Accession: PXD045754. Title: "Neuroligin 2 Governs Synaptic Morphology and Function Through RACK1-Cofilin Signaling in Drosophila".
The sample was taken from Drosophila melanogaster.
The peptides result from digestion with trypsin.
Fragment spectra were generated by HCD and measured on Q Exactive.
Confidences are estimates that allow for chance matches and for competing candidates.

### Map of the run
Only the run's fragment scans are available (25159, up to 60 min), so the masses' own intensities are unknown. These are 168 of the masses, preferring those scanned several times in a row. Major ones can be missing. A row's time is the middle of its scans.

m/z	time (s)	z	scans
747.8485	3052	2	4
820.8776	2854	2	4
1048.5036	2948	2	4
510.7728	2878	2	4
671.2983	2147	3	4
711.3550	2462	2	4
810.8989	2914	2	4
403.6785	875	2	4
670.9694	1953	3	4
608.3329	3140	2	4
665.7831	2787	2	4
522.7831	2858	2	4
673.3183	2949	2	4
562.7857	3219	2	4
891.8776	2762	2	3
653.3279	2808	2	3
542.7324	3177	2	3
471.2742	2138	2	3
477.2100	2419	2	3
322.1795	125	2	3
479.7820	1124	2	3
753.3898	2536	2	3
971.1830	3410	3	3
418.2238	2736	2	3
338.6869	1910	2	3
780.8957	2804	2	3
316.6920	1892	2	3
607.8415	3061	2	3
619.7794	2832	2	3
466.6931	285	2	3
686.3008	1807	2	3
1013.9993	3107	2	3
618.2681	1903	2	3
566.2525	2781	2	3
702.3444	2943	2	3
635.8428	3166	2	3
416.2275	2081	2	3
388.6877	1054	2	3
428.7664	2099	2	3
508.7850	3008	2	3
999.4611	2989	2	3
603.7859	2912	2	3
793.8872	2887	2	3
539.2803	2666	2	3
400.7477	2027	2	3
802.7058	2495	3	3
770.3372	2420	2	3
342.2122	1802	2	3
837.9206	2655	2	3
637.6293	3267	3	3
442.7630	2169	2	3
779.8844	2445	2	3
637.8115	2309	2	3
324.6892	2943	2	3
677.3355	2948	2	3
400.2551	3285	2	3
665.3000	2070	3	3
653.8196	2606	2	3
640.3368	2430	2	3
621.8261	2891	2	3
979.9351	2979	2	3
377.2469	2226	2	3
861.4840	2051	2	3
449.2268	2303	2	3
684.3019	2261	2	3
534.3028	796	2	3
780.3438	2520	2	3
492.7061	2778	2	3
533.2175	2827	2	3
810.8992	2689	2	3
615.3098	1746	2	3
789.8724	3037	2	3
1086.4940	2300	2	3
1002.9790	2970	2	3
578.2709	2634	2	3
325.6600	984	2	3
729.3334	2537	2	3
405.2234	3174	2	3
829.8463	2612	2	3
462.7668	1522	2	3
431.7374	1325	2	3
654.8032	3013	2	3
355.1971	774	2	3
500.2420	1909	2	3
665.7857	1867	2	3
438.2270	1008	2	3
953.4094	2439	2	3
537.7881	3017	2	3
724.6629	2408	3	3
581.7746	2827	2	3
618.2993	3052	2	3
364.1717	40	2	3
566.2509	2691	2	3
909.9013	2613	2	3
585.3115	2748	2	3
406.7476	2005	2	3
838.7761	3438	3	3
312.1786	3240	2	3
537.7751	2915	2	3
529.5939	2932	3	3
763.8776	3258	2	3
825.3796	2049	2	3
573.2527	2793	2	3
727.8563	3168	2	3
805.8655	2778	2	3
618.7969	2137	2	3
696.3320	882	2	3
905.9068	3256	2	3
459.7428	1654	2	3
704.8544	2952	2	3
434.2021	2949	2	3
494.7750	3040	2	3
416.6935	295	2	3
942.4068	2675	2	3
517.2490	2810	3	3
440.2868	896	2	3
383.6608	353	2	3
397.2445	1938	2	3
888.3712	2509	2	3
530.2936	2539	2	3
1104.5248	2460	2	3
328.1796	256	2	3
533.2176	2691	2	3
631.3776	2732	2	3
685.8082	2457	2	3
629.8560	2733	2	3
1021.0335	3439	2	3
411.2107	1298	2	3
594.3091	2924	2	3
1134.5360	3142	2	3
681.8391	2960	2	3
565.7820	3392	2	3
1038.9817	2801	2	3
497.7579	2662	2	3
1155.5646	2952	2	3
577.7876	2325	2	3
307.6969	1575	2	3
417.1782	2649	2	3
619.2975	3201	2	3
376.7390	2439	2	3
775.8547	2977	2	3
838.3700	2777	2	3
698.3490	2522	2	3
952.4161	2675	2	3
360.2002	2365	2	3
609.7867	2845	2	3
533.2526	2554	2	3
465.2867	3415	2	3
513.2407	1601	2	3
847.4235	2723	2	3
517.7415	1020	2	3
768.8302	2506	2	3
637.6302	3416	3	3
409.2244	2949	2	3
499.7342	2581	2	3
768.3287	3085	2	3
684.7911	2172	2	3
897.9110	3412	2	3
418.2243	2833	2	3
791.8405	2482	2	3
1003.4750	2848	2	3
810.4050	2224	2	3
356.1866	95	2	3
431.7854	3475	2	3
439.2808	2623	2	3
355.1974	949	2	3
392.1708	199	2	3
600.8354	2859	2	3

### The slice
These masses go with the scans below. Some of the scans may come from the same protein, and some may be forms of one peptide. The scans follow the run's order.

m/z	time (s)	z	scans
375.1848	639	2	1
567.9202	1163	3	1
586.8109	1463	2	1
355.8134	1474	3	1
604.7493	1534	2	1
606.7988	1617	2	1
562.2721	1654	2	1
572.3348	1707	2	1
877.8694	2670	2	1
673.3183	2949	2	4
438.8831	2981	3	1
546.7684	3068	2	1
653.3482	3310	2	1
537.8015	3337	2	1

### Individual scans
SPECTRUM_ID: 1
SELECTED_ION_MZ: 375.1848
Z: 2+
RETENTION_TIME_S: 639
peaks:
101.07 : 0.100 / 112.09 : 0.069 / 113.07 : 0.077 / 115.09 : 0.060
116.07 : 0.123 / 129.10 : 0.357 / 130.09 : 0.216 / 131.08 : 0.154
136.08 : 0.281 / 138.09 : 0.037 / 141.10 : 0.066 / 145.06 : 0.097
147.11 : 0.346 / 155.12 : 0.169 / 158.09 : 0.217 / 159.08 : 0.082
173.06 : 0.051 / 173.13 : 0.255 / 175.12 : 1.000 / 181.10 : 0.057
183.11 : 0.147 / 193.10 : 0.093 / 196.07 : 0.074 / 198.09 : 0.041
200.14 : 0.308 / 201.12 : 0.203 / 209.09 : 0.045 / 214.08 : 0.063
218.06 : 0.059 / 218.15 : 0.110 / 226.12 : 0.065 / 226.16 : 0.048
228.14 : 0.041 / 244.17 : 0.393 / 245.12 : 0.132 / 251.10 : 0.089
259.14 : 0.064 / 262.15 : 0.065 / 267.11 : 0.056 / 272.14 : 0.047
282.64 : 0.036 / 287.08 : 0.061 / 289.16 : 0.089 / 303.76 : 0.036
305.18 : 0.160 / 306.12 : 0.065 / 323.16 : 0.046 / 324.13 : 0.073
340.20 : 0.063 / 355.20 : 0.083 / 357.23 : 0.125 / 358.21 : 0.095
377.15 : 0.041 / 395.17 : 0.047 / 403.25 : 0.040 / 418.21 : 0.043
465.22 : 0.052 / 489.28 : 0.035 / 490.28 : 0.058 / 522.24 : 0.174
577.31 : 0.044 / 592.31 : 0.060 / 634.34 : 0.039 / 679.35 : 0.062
Candidate peptides:
1. NLGC(+57.02)SAK, 0.99
Annotated peaks: 129.10 y1-H2O, 130.09 y1-NH3, 147.11 y1, 200.14 a2, 201.12 y2-NH3, 218.15 y2, 228.14 b2, 305.18 y3, 465.22 y4, 522.24 y5

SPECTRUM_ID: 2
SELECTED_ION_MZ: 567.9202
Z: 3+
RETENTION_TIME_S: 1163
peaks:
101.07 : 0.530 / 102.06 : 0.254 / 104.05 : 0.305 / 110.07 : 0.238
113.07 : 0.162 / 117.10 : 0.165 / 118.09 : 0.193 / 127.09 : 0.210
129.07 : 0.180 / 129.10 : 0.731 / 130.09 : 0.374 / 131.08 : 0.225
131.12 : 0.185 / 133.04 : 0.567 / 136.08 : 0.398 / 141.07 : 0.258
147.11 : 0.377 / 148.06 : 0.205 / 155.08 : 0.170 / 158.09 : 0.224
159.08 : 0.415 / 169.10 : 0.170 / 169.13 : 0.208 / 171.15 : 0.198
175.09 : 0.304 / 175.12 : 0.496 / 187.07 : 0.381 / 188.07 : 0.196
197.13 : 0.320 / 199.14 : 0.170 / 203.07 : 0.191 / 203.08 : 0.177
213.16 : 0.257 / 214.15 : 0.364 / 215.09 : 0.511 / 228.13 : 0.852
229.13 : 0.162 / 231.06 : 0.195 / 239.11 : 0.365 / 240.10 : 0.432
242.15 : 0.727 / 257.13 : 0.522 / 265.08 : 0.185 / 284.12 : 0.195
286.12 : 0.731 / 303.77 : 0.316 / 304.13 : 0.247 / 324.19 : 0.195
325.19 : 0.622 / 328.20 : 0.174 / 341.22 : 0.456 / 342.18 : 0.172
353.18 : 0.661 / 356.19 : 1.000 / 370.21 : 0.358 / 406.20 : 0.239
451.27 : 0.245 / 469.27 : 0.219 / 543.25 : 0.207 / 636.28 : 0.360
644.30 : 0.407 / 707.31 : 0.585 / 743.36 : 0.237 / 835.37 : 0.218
Candidate peptides:
1. GTC(+57.02)GGDSGGPLVTHDGSK, 0.90
Annotated peaks: 110.07 imm(H), 129.10 y1-H2O, 130.09 y1-NH3, 131.08 a2, 133.04 imm(C(cam)), 141.07 b2-H2O, 147.11 y1, 159.08 b2, 406.20 y4, 543.25 y5, 644.30 y6, 743.36 y7

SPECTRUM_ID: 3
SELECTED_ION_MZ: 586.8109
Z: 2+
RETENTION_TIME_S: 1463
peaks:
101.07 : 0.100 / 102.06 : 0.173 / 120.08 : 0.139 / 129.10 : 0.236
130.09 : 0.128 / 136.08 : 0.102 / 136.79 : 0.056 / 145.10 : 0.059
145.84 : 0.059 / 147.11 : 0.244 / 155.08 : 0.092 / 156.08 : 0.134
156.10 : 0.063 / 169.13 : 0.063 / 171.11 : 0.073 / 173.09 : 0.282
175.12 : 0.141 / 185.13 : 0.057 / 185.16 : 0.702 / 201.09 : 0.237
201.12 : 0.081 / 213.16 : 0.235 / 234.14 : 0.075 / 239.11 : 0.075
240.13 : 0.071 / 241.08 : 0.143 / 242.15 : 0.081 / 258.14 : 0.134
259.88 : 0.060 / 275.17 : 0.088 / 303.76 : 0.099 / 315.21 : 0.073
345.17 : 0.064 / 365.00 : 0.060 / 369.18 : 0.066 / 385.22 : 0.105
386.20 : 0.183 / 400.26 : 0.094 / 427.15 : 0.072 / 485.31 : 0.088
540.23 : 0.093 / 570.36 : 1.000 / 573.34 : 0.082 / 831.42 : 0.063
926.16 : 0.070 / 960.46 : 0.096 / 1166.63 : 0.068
Candidate peptides:
1. VIEEEGLQQK, 0.99
Annotated peaks: 101.07 imm(Q), 102.06 imm(E), 129.10 y1-H2O, 130.09 y1-NH3, 147.11 y1, 185.16 a2, 213.16 b2, 258.14 y2-NH3, 275.17 y2, 385.22 y3-H2O, 386.20 y3-NH3, 573.34 y5, 831.42 y7, 960.46 y8

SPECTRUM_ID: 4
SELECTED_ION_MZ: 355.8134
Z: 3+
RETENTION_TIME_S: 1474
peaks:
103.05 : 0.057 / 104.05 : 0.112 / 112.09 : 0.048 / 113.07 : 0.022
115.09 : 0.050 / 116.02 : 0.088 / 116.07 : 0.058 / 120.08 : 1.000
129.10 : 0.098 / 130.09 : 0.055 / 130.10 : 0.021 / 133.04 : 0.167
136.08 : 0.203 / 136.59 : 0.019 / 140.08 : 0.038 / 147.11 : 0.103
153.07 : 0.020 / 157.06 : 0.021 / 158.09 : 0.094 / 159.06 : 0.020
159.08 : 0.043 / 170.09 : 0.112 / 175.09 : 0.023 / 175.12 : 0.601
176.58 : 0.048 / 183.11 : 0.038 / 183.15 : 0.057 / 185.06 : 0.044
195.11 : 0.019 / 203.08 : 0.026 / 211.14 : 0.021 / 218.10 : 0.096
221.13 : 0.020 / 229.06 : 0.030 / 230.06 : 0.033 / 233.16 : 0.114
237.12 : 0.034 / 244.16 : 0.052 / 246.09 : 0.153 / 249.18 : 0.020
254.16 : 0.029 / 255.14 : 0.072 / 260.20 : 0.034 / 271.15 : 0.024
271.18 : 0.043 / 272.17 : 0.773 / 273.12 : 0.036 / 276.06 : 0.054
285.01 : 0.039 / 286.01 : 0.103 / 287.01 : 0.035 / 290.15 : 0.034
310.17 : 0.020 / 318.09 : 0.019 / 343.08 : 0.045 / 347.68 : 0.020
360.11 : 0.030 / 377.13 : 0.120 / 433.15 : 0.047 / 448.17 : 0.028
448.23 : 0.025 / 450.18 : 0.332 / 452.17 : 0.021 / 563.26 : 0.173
Candidate peptides:
1. NMMAAC(+57.02)DPR, 0.95
Annotated peaks: 104.05 imm(M), 112.09 imm(R-NH3), 133.04 imm(C(cam)), 136.59 y2++, 158.09 y1-NH3, 175.12 y1, 218.10 a2, 229.06 b2-NH3, 246.09 b2, 254.16 y2-H2O, 255.14 y2-NH3, 272.17 y2, 360.11 b3-NH3, 377.13 b3, 448.17 b4

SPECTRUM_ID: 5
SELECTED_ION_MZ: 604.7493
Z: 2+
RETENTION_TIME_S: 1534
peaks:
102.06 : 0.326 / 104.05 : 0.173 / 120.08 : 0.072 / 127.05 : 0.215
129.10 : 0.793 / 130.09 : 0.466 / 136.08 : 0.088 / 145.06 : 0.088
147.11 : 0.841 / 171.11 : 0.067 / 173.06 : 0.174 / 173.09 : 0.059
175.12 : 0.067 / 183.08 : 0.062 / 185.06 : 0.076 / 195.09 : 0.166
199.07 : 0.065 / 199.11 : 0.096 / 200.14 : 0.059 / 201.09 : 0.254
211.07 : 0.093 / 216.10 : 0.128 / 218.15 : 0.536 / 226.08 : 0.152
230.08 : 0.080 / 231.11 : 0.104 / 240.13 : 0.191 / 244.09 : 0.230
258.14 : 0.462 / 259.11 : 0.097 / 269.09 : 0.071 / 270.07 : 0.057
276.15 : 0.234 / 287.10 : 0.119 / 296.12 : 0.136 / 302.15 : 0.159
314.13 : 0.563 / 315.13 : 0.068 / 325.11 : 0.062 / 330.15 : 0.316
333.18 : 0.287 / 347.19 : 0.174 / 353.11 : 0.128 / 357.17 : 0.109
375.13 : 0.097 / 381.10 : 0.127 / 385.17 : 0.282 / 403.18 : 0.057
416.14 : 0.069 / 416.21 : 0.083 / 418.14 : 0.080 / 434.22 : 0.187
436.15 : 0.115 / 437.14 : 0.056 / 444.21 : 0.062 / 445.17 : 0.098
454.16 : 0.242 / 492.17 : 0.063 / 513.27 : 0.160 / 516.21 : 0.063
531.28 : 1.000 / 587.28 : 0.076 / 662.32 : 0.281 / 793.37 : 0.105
Candidate peptides:
1. GDNEMMPTDAK, 0.99
Annotated peaks: 102.06 imm(E), 104.05 imm(M), 129.10 y1-H2O, 130.09 y1-NH3, 145.06 a2, 147.11 y1, 173.06 b2, 200.14 y2-H2O, 218.15 y2, 259.11 a3, 269.09 b3-H2O, 270.07 b3-NH3, 287.10 b3, 296.12 int(PTD-H2O), 314.13 int(PTD), 333.18 y3, 375.13 int(NEM), 385.17 int(PTDA), 416.14 b4, 416.21 y4-H2O, 434.22 y4, 445.17 int(MPTD), 513.27 y5-H2O, 531.28 y5, 662.32 y6, 793.37 y7

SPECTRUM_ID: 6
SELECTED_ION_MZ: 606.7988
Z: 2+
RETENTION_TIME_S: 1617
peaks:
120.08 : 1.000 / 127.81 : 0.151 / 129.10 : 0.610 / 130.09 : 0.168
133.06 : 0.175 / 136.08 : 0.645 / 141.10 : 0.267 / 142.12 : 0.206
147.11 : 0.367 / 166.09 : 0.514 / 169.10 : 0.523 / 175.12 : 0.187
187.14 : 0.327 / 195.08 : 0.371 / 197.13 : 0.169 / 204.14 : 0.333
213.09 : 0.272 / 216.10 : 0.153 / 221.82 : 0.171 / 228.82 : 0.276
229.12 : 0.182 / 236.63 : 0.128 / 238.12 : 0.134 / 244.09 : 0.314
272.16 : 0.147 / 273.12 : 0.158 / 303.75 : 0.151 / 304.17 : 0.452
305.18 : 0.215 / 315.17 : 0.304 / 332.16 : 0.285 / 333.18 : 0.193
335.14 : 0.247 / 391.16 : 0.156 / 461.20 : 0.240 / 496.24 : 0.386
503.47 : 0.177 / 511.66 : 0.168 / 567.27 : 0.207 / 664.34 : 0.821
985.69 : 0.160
Candidate peptides:
1. ITNGYPAYEGK, 0.95
Annotated peaks: 129.10 y1-H2O, 130.09 y1-NH3, 136.08 imm(Y), 147.11 y1, 187.14 a2, 197.13 b2-H2O, 204.14 y2, 273.12 int(TNG), 315.17 y3-H2O, 332.16 int(YPA), 333.18 y3, 335.14 int(NGY), 461.20 int(PAYE), 496.24 y4, 567.27 y5, 664.34 y6

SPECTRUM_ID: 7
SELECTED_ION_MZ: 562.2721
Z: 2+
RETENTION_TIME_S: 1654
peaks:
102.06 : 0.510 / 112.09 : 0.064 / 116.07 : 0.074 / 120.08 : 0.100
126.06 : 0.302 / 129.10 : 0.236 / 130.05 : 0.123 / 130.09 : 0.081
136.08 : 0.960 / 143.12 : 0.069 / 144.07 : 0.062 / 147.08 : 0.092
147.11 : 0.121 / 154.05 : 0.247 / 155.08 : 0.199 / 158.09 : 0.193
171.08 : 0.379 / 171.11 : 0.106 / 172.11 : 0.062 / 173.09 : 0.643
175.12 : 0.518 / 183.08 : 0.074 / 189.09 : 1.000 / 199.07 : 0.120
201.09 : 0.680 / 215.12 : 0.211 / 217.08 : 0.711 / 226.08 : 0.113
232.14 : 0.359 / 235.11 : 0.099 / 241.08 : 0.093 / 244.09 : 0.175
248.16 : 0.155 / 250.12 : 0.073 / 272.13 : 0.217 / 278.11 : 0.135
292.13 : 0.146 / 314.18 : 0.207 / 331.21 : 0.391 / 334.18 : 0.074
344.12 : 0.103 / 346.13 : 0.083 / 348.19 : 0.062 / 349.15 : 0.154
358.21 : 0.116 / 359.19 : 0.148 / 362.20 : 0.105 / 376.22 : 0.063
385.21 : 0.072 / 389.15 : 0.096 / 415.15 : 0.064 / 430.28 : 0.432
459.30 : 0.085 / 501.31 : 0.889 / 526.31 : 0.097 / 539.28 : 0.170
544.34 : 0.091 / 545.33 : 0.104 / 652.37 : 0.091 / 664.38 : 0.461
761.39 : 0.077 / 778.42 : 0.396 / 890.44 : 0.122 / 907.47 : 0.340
Candidate peptides:
1. SEENYAVVGR, 0.99
Annotated peaks: 102.06 imm(E), 112.09 imm(R-NH3), 136.08 imm(Y), 143.12 int(AV-CO), 158.09 y1-NH3, 171.11 int(AV), 175.12 y1, 189.09 a2, 199.07 b2-H2O, 215.12 y2-NH3, 217.08 b2, 226.08 int(EN-H2O), 232.14 y2, 235.11 int(YA), 244.09 int(EN), 250.12 int(NY-CO), 278.11 int(NY), 314.18 y3-NH3, 331.21 y3, 334.18 int(YAV), 346.13 b3, 349.15 int(NYA), 430.28 y4, 501.31 y5, 664.38 y6, 761.39 y7-NH3, 778.42 y7, 890.44 y8-NH3, 907.47 y8

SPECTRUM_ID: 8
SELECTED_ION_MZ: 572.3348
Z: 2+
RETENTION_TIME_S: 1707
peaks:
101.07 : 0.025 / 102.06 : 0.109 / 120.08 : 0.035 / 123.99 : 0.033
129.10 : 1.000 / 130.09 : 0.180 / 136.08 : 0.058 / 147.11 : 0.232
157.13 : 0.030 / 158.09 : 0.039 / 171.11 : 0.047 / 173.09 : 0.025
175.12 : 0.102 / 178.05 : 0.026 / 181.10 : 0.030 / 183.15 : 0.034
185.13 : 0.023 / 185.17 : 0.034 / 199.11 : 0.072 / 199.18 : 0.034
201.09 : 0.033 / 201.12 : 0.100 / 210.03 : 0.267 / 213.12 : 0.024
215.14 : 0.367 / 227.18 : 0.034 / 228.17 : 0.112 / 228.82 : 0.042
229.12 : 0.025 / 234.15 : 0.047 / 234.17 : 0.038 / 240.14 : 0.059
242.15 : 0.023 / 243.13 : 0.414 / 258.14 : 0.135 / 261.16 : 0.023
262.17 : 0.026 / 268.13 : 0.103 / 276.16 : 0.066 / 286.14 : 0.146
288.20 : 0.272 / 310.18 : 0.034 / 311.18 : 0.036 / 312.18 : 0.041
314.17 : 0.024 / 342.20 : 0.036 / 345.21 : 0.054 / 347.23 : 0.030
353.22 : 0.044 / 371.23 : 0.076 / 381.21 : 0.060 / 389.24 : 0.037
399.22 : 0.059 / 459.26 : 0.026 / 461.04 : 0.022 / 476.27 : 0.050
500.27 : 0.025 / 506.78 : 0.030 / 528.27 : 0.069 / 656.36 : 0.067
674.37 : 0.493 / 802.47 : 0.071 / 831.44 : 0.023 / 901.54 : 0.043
Candidate peptides:
1. IEVKPTSIEK, 0.99
Annotated peaks: 102.06 imm(E), 129.10 y1-H2O, 130.09 y1-NH3, 147.11 y1, 215.14 a2, 243.13 b2, 258.14 y2-H2O, 268.13 int(PTS-H2O), 276.16 y2, 286.14 int(PTS), 342.20 b3, 371.23 y3-H2O, 389.24 y3, 399.22 int(PTSI), 476.27 y4, 506.78 y9-H2O++, 528.27 int(PTSIE), 656.36 y6-H2O, 674.37 y6, 802.47 y7, 901.54 y8

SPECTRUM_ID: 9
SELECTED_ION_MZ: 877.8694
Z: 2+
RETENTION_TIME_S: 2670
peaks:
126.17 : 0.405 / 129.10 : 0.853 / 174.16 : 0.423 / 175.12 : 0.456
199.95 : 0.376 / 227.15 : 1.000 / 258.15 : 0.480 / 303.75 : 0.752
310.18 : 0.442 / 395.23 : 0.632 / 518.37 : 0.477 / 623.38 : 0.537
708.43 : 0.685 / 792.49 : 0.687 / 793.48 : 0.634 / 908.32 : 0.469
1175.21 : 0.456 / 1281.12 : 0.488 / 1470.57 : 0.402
Candidate peptides: not identified

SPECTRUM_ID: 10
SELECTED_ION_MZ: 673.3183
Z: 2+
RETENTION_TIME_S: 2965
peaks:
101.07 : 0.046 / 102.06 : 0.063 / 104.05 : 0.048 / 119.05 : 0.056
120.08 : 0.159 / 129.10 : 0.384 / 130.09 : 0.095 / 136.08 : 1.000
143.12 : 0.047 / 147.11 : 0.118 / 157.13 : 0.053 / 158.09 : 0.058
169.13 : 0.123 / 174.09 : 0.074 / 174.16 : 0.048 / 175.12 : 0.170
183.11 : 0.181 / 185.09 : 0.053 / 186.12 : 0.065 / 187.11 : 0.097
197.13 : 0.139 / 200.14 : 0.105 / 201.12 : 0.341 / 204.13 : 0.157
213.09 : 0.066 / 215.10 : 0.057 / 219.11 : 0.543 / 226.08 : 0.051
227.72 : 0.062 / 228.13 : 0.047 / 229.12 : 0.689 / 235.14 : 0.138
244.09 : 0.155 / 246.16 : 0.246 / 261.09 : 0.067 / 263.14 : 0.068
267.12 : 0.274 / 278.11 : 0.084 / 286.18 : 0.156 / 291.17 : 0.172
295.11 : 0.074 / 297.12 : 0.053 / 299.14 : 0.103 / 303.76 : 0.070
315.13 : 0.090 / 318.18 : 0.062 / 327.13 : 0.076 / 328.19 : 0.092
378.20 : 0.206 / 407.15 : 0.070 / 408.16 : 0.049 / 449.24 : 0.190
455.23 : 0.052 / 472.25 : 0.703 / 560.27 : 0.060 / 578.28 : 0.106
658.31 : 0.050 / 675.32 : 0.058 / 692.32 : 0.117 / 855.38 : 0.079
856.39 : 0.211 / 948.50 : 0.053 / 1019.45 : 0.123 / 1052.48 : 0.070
Candidate peptides:
1. IDVYYNEASSGK, 0.99
Annotated peaks: 102.06 imm(E), 129.10 y1-H2O, 130.09 y1-NH3, 136.08 imm(Y), 147.11 y1, 186.12 y2-H2O, 187.11 y2-NH3, 201.12 a2, 204.13 y2, 229.12 b2, 291.17 y3, 297.12 int(NEA-H2O), 315.13 int(NEA), 328.19 b3, 378.20 y4, 449.24 y5, 560.27 y6-H2O, 578.28 y6, 692.32 y7, 855.38 y8

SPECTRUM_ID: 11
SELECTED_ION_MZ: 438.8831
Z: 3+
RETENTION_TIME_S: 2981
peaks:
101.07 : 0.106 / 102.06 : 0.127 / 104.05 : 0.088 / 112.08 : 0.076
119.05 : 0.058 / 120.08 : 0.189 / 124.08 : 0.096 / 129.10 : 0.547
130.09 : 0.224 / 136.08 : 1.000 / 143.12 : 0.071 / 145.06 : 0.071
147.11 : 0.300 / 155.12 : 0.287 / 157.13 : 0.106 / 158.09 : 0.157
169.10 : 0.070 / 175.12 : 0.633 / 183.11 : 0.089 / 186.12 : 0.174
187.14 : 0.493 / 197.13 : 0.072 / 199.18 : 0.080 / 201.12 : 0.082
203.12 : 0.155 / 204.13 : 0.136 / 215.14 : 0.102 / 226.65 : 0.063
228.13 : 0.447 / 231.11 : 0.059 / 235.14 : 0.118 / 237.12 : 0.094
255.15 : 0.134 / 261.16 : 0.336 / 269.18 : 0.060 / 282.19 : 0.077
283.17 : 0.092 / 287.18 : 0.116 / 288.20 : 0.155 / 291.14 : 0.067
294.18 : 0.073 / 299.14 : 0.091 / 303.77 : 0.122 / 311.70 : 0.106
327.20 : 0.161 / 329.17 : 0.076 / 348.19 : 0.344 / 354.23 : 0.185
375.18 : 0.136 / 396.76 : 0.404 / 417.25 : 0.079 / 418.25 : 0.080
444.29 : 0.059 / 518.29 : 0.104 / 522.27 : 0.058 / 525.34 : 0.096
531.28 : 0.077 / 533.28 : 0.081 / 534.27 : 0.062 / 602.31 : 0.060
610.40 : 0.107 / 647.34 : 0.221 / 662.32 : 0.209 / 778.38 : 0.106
Candidate peptides:
1. INVYYNEASGGK, 0.99
Annotated peaks: 102.06 imm(E), 129.10 y1-H2O, 130.09 y1-NH3, 136.08 imm(Y), 147.11 y1, 186.12 y2-H2O, 204.13 y2, 228.13 b2, 261.16 y3, 327.20 b3, 348.19 y4, 662.32 y7

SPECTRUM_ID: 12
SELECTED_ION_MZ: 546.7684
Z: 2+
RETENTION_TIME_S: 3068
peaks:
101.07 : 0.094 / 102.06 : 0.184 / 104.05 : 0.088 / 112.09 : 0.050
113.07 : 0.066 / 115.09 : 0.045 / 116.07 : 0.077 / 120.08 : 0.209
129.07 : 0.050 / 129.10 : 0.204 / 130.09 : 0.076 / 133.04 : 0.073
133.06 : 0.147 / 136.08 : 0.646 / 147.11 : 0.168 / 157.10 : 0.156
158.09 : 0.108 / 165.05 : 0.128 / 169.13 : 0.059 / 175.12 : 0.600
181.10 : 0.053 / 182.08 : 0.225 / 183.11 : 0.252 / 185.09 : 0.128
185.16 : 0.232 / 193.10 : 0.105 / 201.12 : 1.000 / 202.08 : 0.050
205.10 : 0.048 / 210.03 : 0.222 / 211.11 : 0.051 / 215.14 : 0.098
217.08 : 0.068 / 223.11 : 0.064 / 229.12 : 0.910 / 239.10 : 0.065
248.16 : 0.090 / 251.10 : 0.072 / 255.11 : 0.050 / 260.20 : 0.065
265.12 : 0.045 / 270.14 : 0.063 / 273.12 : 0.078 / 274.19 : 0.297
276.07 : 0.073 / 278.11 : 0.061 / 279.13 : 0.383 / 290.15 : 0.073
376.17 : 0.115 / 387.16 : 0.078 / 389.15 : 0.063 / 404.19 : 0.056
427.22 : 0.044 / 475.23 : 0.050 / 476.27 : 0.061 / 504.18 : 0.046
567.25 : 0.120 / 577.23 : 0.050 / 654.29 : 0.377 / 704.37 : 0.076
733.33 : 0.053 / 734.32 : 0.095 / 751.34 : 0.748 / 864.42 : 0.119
Candidate peptides:
1. VELPSYNDR, 0.99
Annotated peaks: 102.06 imm(E), 112.09 imm(R-NH3), 136.08 imm(Y), 157.10 int(PS-CO), 158.09 y1-NH3, 175.12 y1, 185.09 int(PS), 201.12 a2, 211.11 b2-H2O, 223.11 int(SY-CO), 229.12 b2, 251.10 int(SY), 273.12 y2-NH3, 278.11 int(YN), 290.15 y2, 376.17 y6++, 387.16 y3-NH3, 404.19 y3, 427.22 int(ELPS), 567.25 y4, 577.23 int(PSYND), 654.29 y5, 733.33 y6-H2O, 734.32 y6-NH3, 751.34 y6, 864.42 y7

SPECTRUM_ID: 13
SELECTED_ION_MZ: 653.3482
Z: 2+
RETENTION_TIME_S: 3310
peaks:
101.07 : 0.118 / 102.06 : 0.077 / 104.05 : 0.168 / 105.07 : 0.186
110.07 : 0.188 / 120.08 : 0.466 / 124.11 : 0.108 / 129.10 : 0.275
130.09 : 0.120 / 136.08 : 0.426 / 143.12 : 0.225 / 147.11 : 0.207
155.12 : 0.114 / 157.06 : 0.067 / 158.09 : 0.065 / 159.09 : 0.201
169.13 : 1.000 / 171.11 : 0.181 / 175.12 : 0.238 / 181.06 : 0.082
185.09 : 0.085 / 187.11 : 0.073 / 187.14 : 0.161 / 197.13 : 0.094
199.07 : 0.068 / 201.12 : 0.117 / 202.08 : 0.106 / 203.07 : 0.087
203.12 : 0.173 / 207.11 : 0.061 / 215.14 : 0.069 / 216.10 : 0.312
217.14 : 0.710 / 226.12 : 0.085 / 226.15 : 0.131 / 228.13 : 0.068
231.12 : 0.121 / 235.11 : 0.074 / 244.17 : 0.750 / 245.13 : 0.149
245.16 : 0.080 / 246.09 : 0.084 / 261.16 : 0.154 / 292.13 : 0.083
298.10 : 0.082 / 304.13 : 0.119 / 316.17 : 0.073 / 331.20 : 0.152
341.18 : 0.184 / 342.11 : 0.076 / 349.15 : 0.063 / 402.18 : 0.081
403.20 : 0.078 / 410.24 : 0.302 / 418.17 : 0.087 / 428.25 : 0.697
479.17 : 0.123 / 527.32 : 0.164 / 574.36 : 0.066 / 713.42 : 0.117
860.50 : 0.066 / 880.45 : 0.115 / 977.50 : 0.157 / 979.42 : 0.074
Candidate peptides:
1. IMNSFSVVPSPK, 0.99
Annotated peaks: 104.05 imm(M), 120.08 imm(F), 129.10 y1-H2O, 130.09 y1-NH3, 147.11 y1, 217.14 a2, 226.15 y2-H2O, 244.17 y2, 245.13 b2, 331.20 y3, 349.15 int(NSF), 410.24 y4-H2O, 428.25 y4, 527.32 y5, 713.42 y7

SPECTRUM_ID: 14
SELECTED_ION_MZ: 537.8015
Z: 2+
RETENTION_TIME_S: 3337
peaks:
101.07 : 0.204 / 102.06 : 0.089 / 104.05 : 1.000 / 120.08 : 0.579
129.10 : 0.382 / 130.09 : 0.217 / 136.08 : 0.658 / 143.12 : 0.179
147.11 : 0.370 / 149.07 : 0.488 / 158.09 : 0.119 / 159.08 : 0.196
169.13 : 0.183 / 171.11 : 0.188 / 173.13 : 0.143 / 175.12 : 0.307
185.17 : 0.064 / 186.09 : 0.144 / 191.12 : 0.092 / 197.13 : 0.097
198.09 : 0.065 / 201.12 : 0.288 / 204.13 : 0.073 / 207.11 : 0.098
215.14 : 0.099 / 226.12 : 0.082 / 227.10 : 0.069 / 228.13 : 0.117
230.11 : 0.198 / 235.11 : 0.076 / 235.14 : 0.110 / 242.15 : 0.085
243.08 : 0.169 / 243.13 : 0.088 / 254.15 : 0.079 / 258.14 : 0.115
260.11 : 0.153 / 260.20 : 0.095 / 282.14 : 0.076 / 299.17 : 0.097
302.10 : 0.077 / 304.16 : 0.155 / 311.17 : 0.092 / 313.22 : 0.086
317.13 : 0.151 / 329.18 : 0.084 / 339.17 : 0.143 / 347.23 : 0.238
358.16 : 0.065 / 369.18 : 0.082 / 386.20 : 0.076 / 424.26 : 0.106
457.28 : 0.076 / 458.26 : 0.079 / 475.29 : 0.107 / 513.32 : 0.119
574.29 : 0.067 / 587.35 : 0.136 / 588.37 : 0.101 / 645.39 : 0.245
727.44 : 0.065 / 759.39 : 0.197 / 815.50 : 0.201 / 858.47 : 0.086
Candidate peptides:
1. MQGLGLQSLK, 0.99
Annotated peaks: 101.07 imm(Q), 104.05 imm(M), 129.10 y1-H2O, 130.09 y1-NH3, 147.11 y1, 228.13 int(GLG), 243.08 b2-NH3, 260.11 b2, 260.20 y2, 299.17 int(QGL), 311.17 int(LQS-H2O), 317.13 b3, 329.18 int(LQS), 347.23 y3, 386.20 int(GLQS), 457.28 y4-H2O, 458.26 y4-NH3, 475.29 y4, 588.37 y5, 645.39 y6, 815.50 y8

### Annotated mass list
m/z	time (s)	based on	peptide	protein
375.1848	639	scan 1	NLGC(+57.02)SAK	OstDelta
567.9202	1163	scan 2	GTC(+57.02)GGDSGGPLVTHDGSK	a variant or close relative of Jon99Cii
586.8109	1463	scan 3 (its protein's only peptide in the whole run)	VIEEEGLQQK	CG8745 (rests on one peptide)
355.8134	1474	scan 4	NMMAAC(+57.02)DPR	betaTub56D (or a close relative)
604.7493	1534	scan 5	GDNEMMPTDAK	Ar3
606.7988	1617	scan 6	ITNGYPAYEGK	Jon99Cii
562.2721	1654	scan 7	SEENYAVVGR	LD37516p (Q9VC06)
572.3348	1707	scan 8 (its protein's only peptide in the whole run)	IEVKPTSIEK	Gmppb (rests on one peptide)
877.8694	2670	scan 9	unassigned	-
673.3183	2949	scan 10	IDVYYNEASSGK	a variant or close relative of betaTub56D
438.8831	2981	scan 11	INVYYNEASGGK	betaTub56D
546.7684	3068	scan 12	VELPSYNDR	Jon99Cii
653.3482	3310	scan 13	IMNSFSVVPSPK	a variant or close relative of betaTub56D
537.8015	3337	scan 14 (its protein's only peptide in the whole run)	MQGLGLQSLK	ND-MLRQ (rests on one peptide)

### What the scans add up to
- Scans 2, 6 and 12: 3 peptides of Serine protease 1 (Jon99Cii, C0HKF7) or of its close relatives.
- Scans 4, 10, 11 and 13: 4 peptides of Tubulin beta-1 chain (betaTub56D, Q24560) or of its close relatives.